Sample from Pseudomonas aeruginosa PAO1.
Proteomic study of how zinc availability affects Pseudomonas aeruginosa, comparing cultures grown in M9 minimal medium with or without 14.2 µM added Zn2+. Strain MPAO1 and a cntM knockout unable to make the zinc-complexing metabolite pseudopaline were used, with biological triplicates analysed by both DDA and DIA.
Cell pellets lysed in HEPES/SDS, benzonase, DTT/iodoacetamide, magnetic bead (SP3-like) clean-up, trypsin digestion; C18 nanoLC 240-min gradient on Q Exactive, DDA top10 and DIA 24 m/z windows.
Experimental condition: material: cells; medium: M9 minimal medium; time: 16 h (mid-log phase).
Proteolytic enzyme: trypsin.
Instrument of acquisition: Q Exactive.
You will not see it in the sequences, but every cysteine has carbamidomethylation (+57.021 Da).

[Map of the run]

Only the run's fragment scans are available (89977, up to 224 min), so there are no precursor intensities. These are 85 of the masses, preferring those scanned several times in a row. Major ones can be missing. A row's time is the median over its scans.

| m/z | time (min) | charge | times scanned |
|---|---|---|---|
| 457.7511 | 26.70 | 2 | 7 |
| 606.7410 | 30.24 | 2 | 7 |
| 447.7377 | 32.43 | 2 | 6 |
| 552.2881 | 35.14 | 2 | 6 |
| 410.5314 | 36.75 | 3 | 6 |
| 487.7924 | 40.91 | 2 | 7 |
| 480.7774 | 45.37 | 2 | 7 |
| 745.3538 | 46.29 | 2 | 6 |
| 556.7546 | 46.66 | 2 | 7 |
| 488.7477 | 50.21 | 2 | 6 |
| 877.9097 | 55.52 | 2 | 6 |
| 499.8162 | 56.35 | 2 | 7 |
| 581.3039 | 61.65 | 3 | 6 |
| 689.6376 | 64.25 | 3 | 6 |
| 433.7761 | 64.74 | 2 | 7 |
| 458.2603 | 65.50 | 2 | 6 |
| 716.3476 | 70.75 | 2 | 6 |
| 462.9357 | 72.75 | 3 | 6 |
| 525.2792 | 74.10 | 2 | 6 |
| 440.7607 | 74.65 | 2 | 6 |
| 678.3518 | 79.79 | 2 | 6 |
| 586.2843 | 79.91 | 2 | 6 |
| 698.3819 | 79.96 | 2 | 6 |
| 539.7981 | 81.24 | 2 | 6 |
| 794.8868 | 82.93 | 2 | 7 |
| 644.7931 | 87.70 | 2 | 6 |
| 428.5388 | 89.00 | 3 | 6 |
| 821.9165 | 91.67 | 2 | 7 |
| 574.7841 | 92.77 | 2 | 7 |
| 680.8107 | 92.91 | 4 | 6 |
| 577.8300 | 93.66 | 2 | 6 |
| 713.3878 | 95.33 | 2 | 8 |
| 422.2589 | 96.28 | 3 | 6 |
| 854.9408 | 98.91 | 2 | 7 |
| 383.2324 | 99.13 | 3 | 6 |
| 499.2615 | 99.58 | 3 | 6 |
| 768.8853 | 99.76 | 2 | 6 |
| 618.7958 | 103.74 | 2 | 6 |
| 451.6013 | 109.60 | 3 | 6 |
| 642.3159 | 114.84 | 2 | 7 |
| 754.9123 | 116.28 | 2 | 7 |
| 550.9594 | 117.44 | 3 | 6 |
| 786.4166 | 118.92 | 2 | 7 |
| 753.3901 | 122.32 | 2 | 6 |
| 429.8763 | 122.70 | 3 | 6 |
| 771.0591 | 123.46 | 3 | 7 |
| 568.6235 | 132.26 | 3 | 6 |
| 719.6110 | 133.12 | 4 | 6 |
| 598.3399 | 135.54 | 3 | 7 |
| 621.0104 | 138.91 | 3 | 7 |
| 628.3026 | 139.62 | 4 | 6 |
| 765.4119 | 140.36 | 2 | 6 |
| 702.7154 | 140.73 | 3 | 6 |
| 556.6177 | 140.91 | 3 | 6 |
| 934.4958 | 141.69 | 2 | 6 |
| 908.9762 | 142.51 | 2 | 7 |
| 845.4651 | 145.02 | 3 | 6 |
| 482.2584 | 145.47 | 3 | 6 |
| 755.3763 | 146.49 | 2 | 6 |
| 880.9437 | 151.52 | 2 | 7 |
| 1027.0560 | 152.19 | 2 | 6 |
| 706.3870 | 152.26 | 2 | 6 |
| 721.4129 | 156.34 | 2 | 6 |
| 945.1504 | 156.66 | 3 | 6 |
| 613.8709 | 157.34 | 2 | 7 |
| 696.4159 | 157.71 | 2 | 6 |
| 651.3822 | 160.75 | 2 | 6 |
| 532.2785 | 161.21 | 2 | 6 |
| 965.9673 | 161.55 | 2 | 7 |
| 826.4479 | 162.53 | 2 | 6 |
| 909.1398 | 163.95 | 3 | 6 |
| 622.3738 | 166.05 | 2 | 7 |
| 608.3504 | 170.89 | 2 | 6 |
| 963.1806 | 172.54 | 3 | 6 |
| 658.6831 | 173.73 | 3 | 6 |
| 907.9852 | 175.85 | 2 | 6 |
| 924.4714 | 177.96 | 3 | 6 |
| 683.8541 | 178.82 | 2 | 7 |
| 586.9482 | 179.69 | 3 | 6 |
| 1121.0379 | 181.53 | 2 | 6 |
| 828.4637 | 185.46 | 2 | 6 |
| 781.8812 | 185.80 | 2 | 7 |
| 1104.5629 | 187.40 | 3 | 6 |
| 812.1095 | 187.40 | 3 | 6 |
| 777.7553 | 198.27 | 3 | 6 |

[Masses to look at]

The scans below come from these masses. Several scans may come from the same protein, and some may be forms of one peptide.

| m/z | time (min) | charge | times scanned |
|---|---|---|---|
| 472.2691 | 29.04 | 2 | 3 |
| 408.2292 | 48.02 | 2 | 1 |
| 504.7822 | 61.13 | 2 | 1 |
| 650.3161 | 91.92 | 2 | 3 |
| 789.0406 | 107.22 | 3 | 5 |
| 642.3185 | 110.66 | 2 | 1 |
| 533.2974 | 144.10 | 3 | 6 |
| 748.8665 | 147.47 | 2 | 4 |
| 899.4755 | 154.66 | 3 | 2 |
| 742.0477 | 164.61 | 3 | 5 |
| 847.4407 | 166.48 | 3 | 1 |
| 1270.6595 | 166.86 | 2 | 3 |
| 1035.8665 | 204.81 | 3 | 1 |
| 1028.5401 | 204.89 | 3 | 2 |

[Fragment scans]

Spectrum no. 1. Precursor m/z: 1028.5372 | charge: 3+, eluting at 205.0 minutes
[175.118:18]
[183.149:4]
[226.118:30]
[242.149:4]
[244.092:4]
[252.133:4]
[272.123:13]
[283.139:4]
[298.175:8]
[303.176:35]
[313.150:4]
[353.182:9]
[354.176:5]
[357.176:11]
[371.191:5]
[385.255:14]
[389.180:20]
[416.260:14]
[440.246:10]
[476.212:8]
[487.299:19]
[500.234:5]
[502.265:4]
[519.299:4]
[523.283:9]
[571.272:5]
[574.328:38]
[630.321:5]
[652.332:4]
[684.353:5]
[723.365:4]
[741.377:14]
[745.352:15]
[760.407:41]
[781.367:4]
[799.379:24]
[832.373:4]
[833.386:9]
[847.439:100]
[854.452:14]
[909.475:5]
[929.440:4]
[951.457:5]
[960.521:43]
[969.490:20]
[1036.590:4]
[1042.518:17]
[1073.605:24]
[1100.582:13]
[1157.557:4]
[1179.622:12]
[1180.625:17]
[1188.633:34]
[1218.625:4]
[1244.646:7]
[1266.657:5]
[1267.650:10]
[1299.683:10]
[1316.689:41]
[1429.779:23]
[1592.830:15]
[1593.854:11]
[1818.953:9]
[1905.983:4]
Interpreted peaks:
175.118,y1
226.118,int PQ
242.149,int LQ
244.092,int QD
298.175,int PIS
303.176,y3
313.150,int SPQ
357.176,int LQD
371.191,int PTAT
389.180,int PQY
416.260,y4
440.246,b5
476.212,int SPQY
487.299,y5
500.234,int PTATE
502.265,int PQYL
523.283,b6-18
571.272,int PTATEA
574.328,y6
630.321,int PQYLQ
652.332,b7-18
723.365,b8-18
741.377,b8
745.352,int PQYLQD
760.407,y7
847.439,y8
854.452,b9
909.475,y16^2
960.521,y9
969.490,b10
1073.605,y10
1179.622,b12
1180.625,b12+i
1188.633,y11
1266.657,b13
1316.689,y12
1429.779,y13
1592.830,y14
Leading candidate: GLPTATEALDPISPQYLQDLISWSAIGAR
ID confidence: near certain, 99%
Protein: Phospho-2-dehydro-3-deoxyheptonate aldolase (PA1750, Q9I2Y7)

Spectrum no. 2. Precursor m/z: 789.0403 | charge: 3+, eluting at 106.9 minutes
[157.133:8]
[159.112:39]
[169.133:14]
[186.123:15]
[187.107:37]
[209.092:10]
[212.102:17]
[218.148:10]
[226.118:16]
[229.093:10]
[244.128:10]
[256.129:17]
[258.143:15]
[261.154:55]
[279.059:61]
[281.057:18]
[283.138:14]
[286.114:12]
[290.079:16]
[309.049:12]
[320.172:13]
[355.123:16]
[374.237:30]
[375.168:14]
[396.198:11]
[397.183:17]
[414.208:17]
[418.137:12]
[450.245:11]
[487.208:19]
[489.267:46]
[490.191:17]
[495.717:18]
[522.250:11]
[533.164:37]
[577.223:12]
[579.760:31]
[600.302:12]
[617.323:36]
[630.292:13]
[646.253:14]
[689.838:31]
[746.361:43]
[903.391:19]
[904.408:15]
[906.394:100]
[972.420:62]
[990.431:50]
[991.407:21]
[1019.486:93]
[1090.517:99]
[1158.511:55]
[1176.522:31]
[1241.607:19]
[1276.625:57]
Interpreted peaks:
159.112,int SV-28
186.123,int GK
187.107,int SV
212.102,int PN
229.093,b3
244.128,y2-17
258.143,int SVA
261.154,y2
286.114,b4
290.079,int CE
374.237,y3
375.168,int PNY
396.198,b5-18
397.183,b5-17
414.208,b5
418.137,int CEQ
487.208,b10-17^2
489.267,y4
490.191,int PNYD
495.717,b10^2
533.164,int CEQD
577.223,int PNYDS
579.760,b12-18^2
600.302,y5-17
617.323,y5
630.292,y11-17^2
746.361,y6
903.391,b9
906.394,y7
972.420,b10-18
990.431,b10
1019.486,y8
1090.517,y9
1158.511,b12-18
1176.522,b12
1276.625,y11
Leading candidate: GGNGKPNYDSVSVALCEQDLNK
ID confidence: near certain, 99%
Protein: Phospho-2-dehydro-3-deoxyheptonate aldolase (PA1750, Q9I2Y7)

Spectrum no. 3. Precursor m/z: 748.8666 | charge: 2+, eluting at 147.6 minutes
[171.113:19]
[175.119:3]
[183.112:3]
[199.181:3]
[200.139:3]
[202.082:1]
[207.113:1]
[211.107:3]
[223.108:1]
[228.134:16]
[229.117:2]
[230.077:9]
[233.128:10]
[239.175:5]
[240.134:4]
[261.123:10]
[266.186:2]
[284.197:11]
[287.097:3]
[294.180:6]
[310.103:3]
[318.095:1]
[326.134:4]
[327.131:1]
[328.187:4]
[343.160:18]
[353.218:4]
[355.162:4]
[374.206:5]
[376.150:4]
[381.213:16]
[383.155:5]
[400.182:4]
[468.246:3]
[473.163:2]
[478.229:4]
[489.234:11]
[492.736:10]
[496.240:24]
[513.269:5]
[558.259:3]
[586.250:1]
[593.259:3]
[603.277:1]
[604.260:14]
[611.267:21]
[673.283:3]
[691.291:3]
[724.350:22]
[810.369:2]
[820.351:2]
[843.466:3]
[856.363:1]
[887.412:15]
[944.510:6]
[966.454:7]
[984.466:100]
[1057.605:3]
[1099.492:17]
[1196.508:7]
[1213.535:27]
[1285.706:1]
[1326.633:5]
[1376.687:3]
Interpreted peaks:
171.113,b2
200.139,int IN-28
202.082,int ND-28
228.134,int IN
229.117,int LD
230.077,int ND
233.128,int PY-28
261.123,int PY
266.186,b3-18
284.197,b3
294.180,y2
318.095,int DDS
327.131,int NDP
343.160,int IND
374.206,int PYL
376.150,int DPY
381.213,y3
478.229,y4-18
489.234,int DPYL
492.736,y8^2
496.240,y4
513.269,b5
593.259,y5-18
604.260,int PYLDD
611.267,y5
691.291,int PYLDDS
724.350,y6
887.412,y7
966.454,y8-18
984.466,y8
1099.492,y9
1196.508,y10-17
1213.535,y10
Leading candidate: GLINDPYLDDSFK
ID confidence: near certain, 99%
Protein: Phospho-2-dehydro-3-deoxyheptonate aldolase (PA1750, Q9I2Y7)

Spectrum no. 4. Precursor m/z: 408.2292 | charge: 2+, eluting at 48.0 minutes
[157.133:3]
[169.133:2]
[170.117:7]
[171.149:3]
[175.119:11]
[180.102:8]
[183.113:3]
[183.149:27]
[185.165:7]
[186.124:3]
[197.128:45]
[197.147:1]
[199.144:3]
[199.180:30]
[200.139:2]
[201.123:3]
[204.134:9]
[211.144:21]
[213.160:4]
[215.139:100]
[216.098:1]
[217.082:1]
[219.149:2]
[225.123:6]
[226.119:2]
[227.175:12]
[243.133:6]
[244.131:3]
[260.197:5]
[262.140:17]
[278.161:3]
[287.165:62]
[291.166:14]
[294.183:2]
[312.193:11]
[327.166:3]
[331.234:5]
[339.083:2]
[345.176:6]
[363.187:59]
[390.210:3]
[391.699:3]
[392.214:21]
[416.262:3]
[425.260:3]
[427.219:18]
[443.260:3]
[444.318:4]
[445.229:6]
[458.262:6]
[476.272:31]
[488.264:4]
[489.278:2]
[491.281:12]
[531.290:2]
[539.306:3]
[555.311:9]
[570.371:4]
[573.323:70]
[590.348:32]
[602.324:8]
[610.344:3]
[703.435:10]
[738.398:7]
Interpreted peaks:
183.149,int IP-28
211.144,int IP
215.139,a2
217.082,int TD
225.123,b2-18
243.133,b2
244.131,y2-18
262.140,y2
278.161,y5-18^2
287.165,y5^2
312.193,a3
345.176,y3-18
363.187,y3
427.219,int PLTD
458.262,y4-18
476.272,y4
555.311,y5-18
573.323,y5
Leading candidate: EIPLTDK
ID confidence: likely, 70%
Not ruled out: anything else [long shot, 30%]
Protein: Phospho-2-dehydro-3-deoxyheptonate aldolase (PA1750, Q9I2Y7), if the peptide is right
Further peaks fit a co-eluting peptide: ILVVTSGK, 2+, precursor 408.76. Ions: y2 204.134, b2 227.175, y3 291.166, y4 392.214, y5 491.281, y6 590.348, y7 703.435

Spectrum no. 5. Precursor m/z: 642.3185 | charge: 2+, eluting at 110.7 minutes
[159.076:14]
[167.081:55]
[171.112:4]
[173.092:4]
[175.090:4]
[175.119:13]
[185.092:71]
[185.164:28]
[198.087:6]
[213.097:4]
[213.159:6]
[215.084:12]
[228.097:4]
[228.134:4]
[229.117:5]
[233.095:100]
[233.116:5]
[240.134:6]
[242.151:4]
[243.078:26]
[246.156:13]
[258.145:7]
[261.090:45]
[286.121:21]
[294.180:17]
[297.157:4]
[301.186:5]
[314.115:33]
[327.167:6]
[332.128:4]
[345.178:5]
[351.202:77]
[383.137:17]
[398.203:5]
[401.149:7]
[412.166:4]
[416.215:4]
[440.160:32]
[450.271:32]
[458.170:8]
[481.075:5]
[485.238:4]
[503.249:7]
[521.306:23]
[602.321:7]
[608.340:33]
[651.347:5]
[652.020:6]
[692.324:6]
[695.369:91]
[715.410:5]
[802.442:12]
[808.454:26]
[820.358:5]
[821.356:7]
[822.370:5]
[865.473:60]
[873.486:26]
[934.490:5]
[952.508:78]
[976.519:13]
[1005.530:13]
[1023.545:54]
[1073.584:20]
Interpreted peaks:
159.076,int AS
171.112,int GL
228.134,int AVG
233.095,a2
240.134,int SGL-18
243.078,b2-18
258.145,int SGL
261.090,b2
294.180,y2
314.115,b3-18
332.128,b3
345.178,int SGLS
351.202,y3
401.149,b4-18
450.271,y4
458.170,b5-18
521.306,y5
608.340,y6
695.369,y7
808.454,y8
865.473,y9
934.490,y10-18
952.508,y10
1005.530,y11-18
1023.545,y11
Leading candidate: EMASGLSSAVGFK
ID confidence: near certain, 99%
Protein: Phospho-2-dehydro-3-deoxyheptonate aldolase (PA1750, Q9I2Y7)

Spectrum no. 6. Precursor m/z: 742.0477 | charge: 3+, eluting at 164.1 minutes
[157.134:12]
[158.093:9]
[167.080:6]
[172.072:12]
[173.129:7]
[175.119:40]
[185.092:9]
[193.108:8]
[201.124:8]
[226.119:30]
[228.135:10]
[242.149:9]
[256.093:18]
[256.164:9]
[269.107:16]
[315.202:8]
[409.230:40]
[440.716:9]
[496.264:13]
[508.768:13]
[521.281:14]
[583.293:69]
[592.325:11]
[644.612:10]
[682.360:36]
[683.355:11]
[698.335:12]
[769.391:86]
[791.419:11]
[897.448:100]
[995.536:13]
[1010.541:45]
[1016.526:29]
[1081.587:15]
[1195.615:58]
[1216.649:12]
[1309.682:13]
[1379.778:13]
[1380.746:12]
Interpreted peaks:
158.093,y1-17
167.080,int SP-18
172.072,b2
173.129,int SL-28
175.119,y1
185.092,int SP
201.124,int SL
228.135,int IN
242.149,int LQ
256.093,b3-17
409.230,y3
440.716,y8-17^2
496.264,y4
583.293,y5
682.360,y6
769.391,y7
897.448,y8
1010.541,y9
1016.526,b21-18^2
1081.587,y10
1195.615,y11
1309.682,b14-18
Leading candidate: NGTDGSLTVAINALQSVSSPHR
ID confidence: near certain, 99%
Protein: Phospho-2-dehydro-3-deoxyheptonate aldolase (PA1750, Q9I2Y7)

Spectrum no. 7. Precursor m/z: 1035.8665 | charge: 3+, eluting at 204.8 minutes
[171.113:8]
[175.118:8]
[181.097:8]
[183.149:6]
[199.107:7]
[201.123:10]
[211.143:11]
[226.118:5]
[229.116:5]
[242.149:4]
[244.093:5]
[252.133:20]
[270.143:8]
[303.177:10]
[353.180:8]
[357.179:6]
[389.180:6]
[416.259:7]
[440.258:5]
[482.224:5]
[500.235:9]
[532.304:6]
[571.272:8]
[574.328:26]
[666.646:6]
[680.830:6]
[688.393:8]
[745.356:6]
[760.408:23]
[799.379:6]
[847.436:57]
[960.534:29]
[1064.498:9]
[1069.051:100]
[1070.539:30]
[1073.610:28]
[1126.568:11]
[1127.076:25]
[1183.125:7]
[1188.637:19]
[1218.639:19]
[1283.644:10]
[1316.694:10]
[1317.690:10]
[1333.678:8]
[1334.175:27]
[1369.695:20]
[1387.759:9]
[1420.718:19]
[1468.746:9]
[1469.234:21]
Relative to scan 1, the neutral mass is about 21.99 Da heavier. Recurring here: that scan's y4, y6, y7, y8, y9, y10, y11 and y12.
Interpreted peaks:
171.113,b2
175.118,y1
242.149,int AIG
252.133,int PTA-18
270.143,int PTA
303.177,y3
357.179,int LQD
389.180,int PQY
416.259,y4
440.258,b5
500.235,int PTATE
571.272,int PTATEA
574.328,y6
745.356,int PQYLQD
760.408,y7
847.436,y8
960.534,y9
1073.610,y10
1126.568,y20^2
1127.076,y20^2+i
1183.125,y21^2
1188.637,y11
1218.639,y22^2
1316.694,y12
1317.690,y12+i
1333.678,y24^2
Leading candidate: GLPTATEALDPISPQYLQDLISWSAIGAR plus a sodium ion in place of a proton (+21.982 Da), site not determined
ID confidence: very likely, 90%
Protein: Phospho-2-dehydro-3-deoxyheptonate aldolase (PA1750, Q9I2Y7)

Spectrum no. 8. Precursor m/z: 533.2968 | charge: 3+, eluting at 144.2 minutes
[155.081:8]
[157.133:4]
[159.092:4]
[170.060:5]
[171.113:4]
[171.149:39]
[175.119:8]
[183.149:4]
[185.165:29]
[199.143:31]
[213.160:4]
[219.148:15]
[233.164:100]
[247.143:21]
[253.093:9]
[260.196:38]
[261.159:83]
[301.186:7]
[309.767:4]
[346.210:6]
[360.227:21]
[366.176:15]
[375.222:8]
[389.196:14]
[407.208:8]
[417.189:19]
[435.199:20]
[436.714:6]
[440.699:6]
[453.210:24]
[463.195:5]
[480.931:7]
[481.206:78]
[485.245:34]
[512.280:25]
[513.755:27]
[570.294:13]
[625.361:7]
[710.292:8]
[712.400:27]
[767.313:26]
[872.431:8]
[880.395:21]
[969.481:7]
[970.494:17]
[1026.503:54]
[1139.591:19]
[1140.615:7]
Interpreted peaks:
155.081,int GP
171.113,int IG
171.149,int VV-28
185.165,int VI-28
199.143,int VV
213.160,int VI
219.148,int FV-28
233.164,a2
247.143,int FV
253.093,int HD
260.196,y2
261.159,b2
346.210,int FVV
360.227,b3
366.176,int IHD
375.222,y3
436.714,y7^2
453.210,int SIHD
485.245,y8^2
512.280,y4
513.755,y9^2
570.294,y10^2
625.361,y5
710.292,int PCSIHD
712.400,y6
872.431,y7
969.481,y8
1026.503,y9
1139.591,y10
Leading candidate: LFVVIGPCSIHDIK
ID confidence: near certain, 99%
Protein: Phospho-2-dehydro-3-deoxyheptonate aldolase (PA1750, Q9I2Y7)

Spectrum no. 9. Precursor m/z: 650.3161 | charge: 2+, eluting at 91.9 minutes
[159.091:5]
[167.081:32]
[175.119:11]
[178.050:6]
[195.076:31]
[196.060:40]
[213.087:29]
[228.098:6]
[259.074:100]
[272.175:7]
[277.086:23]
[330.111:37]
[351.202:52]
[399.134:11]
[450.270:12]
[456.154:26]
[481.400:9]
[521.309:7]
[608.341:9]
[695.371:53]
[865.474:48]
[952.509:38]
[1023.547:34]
Compared with scan 5, this peptide measures about 16.00 Da heavier. Recurring here: scan 5's y3, y4, y5, y6, y7, y9, y10 and y11. Shifted by that mass: scan 5's b2 to 277.086.
Interpreted peaks:
213.087,b2-64
259.074,b2-18
277.086,b2
330.111,b3-18
351.202,y3
450.270,y4
521.309,y5
608.341,y6
695.371,y7
865.474,y9
952.509,y10
1023.547,y11
Leading candidate: EM[+15.9949]ASGLSSAVGFK
ID confidence: near certain, 99%
Protein: Phospho-2-dehydro-3-deoxyheptonate aldolase (PA1750, Q9I2Y7)

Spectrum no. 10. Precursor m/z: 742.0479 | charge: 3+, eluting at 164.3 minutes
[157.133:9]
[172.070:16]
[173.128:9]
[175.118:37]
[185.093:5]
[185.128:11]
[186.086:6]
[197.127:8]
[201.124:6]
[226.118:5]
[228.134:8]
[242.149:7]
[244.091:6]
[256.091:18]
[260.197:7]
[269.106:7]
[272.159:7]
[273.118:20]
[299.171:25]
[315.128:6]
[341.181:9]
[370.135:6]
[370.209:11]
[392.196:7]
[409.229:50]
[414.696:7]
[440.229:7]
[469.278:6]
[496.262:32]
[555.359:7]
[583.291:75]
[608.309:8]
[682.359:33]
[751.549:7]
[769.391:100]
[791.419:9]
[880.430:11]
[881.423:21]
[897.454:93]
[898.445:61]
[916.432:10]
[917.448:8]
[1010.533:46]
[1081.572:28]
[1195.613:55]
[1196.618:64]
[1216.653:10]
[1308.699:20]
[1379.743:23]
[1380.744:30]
The same precursor as scan 6 and at about the same time. Shared peaks include scan 6's y4, y5, y6, y7, y8, y9, y10 and y11.
Interpreted peaks:
157.133,int AI-28
172.070,b2
173.128,int SL-28
175.118,y1
185.093,int SP
185.128,int AI
186.086,int NA
201.124,int SL
228.134,int IN
242.149,int LQ
256.091,b3-17
272.159,int TVA
273.118,b3
299.171,int AIN
370.135,b4-18
370.209,int AINA
409.229,y3
440.229,y8-18^2
496.262,y4
583.291,y5
682.359,y6
769.391,y7
880.430,y8-17
897.454,y8
916.432,b10
1010.533,y9
1081.572,y10
1195.613,y11
1196.618,y11+i
1308.699,y12
1379.743,y13
1380.744,y13+i
Leading candidate: NGTDGSLTVAINALQSVSSPHR
ID confidence: near certain, 99%
Protein: Phospho-2-dehydro-3-deoxyheptonate aldolase (PA1750, Q9I2Y7)

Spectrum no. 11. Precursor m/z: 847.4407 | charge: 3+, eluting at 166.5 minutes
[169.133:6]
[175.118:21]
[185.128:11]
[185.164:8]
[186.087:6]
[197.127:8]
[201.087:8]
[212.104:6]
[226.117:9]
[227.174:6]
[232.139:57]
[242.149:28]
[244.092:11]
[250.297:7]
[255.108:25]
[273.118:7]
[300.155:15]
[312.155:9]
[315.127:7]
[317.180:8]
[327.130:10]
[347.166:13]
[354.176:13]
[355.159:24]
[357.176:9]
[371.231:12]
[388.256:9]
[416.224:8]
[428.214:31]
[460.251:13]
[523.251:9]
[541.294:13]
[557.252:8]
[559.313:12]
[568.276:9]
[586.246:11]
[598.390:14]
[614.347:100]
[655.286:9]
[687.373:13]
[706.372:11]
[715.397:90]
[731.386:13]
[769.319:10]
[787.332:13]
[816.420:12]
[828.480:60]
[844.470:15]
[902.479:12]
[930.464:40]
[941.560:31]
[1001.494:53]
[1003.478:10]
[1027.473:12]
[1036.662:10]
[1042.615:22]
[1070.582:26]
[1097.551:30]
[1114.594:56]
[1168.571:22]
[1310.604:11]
Interpreted peaks:
300.155,b3
355.159,int PEQ
357.176,int DLQ
371.231,y3-17
388.256,y3
428.214,b4
541.294,b5
614.347,y5
715.397,y6
828.480,y7
941.560,y8
1042.615,y9
1097.551,b10
1168.571,b11
Leading candidate: ADLQIDDLNVASNETLITPEQLK
ID confidence: near certain, 99%
Protein: Phospho-2-dehydro-3-deoxyheptonate aldolase (PA1750, Q9I2Y7)
Further peaks fit a co-eluting peptide: NGTVNWDPVDQTVLANEQVIDGR, 3+, precursor 847.41. Ions: y1 175.118, y2 232.139, b3 273.118, y3 347.166, y4 460.251, y6 687.373, b7 787.332, y7 816.420, y8 930.464, y9 1001.494

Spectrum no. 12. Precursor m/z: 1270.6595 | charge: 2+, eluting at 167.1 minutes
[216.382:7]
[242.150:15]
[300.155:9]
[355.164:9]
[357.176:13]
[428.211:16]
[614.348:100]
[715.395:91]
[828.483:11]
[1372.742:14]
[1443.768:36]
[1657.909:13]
Same neutral mass as scan 11, in a different charge state. The peaks in common include that scan's b3, b4, y5, y6 and y7.
Interpreted peaks:
242.150,int LQ
300.155,b3
357.176,int DLQ
428.211,b4
614.348,y5
715.395,y6
828.483,y7
1372.742,y12
1443.768,y13
Leading candidate: ADLQIDDLNVASNETLITPEQLK
ID confidence: very likely, 90%
Protein: Phospho-2-dehydro-3-deoxyheptonate aldolase (PA1750, Q9I2Y7)

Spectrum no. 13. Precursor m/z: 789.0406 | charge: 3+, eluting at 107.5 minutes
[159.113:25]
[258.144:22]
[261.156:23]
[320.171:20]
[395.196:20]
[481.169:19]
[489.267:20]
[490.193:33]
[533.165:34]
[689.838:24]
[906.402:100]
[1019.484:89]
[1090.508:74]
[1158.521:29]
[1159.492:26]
The same precursor as scan 2. Recurring here: that scan's y2, y4, y7 and y8.
Interpreted peaks:
258.144,int SVA
261.156,y2
489.267,y4
490.193,int PNYD
533.165,int CEQD
906.402,y7
1019.484,y8
1158.521,b12-18
1159.492,b12-17
Leading candidate: GGNGKPNYDSVSVALCEQDLNK
ID confidence: toss-up, 60%
Not ruled out: anything else [toss-up, 40%]
Protein: Phospho-2-dehydro-3-deoxyheptonate aldolase (PA1750, Q9I2Y7), if the peptide is right

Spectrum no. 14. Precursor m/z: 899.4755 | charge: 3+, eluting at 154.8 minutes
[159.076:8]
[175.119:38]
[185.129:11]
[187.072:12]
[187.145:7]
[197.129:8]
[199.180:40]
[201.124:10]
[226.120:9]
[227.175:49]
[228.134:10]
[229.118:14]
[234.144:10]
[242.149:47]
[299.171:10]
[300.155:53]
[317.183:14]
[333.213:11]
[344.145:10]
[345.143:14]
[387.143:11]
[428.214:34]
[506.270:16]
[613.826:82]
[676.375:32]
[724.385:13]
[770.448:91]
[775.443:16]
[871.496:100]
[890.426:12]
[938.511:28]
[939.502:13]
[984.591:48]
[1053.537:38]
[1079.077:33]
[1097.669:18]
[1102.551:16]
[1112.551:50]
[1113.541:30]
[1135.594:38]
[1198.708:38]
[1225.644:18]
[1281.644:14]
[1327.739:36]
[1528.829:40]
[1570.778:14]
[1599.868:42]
Compared with scan 12, the neutral mass is about 156.10 Da heavier. The peaks in common include scan 12's b3 and b4. Moved by the same mass: scan 12's y5 to 770.448 (y6 here), y6 to 871.496 (y7 here), y7 to 984.591 (y8 here), y12 to 1528.829 (y13 here), y13 to 1599.868 (y14 here).
Interpreted peaks:
159.076,a2
175.119,y1
187.072,b2
199.180,int LI-28
201.124,int DL-28
227.175,int LI
228.134,int LN
229.118,int DL
242.149,int LQ
300.155,b3
344.145,int IDD
428.214,b4
770.448,y6
871.496,y7
984.591,y8
1097.669,y9
1198.708,y10
1327.739,y11
1528.829,y13
1599.868,y14
Leading candidate: ADLQIDDLNVASNETLITPEQLKR
ID confidence: near certain, 99%
Protein: Phospho-2-dehydro-3-deoxyheptonate aldolase (PA1750, Q9I2Y7)

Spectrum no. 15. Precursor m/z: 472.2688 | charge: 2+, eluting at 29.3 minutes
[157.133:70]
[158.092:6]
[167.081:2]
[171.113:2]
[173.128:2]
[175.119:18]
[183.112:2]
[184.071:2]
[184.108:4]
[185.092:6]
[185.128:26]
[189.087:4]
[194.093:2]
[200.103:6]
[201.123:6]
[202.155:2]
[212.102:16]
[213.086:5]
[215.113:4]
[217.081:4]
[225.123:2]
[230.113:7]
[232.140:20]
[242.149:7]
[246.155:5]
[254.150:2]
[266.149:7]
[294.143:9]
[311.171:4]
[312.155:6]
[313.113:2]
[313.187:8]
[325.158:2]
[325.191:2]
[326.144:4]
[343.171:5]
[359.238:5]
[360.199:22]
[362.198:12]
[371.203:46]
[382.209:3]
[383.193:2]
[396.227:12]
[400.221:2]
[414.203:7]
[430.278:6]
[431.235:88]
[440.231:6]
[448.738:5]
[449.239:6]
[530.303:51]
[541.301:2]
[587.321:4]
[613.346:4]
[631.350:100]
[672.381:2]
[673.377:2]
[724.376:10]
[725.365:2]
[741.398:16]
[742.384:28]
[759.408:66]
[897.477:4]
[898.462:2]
Interpreted peaks:
157.133,a2
158.092,y1-17
171.113,int VA
173.128,int TV-28
175.119,y1
183.112,int TV-18
185.128,b2
200.103,int AQ
201.123,int TV
212.102,int QT-18
215.113,y2-17
230.113,int QT
232.140,y2
242.149,int LQ
313.187,b3
343.171,y3-17
360.199,y3
371.203,y7-18^2
396.227,b4-18
400.221,int QTVA
431.235,y4
530.303,y5
613.346,y6-18
631.350,y6
741.398,y7-18
742.384,y7-17
759.408,y7
Leading candidate: ALQTVAQGR
ID confidence: near certain, 99%
Protein: Phospho-2-dehydro-3-deoxyheptonate aldolase (PA1750, Q9I2Y7)

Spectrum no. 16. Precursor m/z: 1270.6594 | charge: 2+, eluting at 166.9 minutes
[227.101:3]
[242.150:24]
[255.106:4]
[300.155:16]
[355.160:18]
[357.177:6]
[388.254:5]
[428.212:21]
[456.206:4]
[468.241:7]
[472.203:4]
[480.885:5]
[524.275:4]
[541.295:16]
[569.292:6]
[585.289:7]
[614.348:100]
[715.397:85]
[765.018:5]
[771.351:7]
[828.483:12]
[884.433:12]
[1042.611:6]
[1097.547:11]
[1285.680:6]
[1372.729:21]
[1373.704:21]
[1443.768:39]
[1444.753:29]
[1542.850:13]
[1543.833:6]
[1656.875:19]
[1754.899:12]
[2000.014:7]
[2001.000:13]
Same precursor as scan 12 and at about the same time. The peaks in common include scan 12's b3, b4, y5, y6, y7, y12 and y13.
Interpreted peaks:
227.101,int PE
242.150,int LQ
300.155,b3
355.160,int PEQ
357.177,int DLQ
388.254,y3
428.212,b4
456.206,int TPEQ
468.241,int PEQL
472.203,int QIDD
524.275,b5-17
541.295,b5
614.348,y5
715.397,y6
771.351,b7
828.483,y7
884.433,b8
1042.611,y9
1097.547,b10
1372.729,y12
1443.768,y13
1656.875,y15
2000.014,y18
2001.000,y18+i
Leading candidate: ADLQIDDLNVASNETLITPEQLK
ID confidence: near certain, 99%
Protein: Phospho-2-dehydro-3-deoxyheptonate aldolase (PA1750, Q9I2Y7)

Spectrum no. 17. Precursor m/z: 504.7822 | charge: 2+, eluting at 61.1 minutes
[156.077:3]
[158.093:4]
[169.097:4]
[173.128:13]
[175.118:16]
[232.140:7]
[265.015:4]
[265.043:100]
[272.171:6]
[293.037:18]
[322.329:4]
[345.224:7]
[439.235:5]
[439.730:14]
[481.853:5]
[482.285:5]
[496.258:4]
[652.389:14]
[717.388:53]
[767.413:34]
Interpreted peaks:
158.093,y1-17
175.118,y1
232.140,y2
345.224,y3
439.235,y8-18^2
439.730,y8-17^2
482.285,y4
652.389,y6
767.413,y7
Leading candidate: IQDGLHIGR
ID confidence: near certain, 99%
Protein: Phospho-2-dehydro-3-deoxyheptonate aldolase (PA1750, Q9I2Y7)

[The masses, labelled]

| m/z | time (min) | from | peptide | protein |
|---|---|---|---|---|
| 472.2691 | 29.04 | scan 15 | ALQTVAQGR | Phospho-2-dehydro-3-deoxyheptonate aldolase (Q9I2Y7) |
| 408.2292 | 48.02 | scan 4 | EIPLTDK (uncertain) | Phospho-2-dehydro-3-deoxyheptonate aldolase (Q9I2Y7), if the peptide is right |
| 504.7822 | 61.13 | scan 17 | IQDGLHIGR | Phospho-2-dehydro-3-deoxyheptonate aldolase (Q9I2Y7) |
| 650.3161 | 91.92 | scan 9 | EM[+15.9949]ASGLSSAVGFK | Phospho-2-dehydro-3-deoxyheptonate aldolase (Q9I2Y7) |
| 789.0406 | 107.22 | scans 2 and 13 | GGNGKPNYDSVSVALCEQDLNK | Phospho-2-dehydro-3-deoxyheptonate aldolase (Q9I2Y7) |
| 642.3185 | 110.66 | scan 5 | EMASGLSSAVGFK | Phospho-2-dehydro-3-deoxyheptonate aldolase (Q9I2Y7) |
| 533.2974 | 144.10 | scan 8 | LFVVIGPCSIHDIK | Phospho-2-dehydro-3-deoxyheptonate aldolase (Q9I2Y7) |
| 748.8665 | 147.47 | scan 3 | GLINDPYLDDSFK | Phospho-2-dehydro-3-deoxyheptonate aldolase (Q9I2Y7) |
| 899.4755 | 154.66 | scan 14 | ADLQIDDLNVASNETLITPEQLKR | Phospho-2-dehydro-3-deoxyheptonate aldolase (Q9I2Y7) |
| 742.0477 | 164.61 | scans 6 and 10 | NGTDGSLTVAINALQSVSSPHR | Phospho-2-dehydro-3-deoxyheptonate aldolase (Q9I2Y7) |
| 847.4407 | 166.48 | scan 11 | ADLQIDDLNVASNETLITPEQLK | Phospho-2-dehydro-3-deoxyheptonate aldolase (Q9I2Y7) |
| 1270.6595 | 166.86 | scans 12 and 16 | ADLQIDDLNVASNETLITPEQLK | Phospho-2-dehydro-3-deoxyheptonate aldolase (Q9I2Y7) |
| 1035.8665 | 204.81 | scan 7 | GLPTATEALDPISPQYLQDLISWSAIGAR with a sodium ion in place of a proton (+21.982 Da) (unlocalised) | Phospho-2-dehydro-3-deoxyheptonate aldolase (Q9I2Y7) |
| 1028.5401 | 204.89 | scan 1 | GLPTATEALDPISPQYLQDLISWSAIGAR | Phospho-2-dehydro-3-deoxyheptonate aldolase (Q9I2Y7) |

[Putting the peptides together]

- Scans 1, 2, 3, 5, 6, 7, 8, 9, 10, 11, 12, 14, 15, 16 and 17: 10 peptides of Phospho-2-dehydro-3-deoxyheptonate aldolase (PA1750, Q9I2Y7). These scans cover residues 2-25, 33-41, 55-68, 107-128, 138-166, 175-209 and 236-257 of its 358 residues. Scans 4 and 13 may belong here too.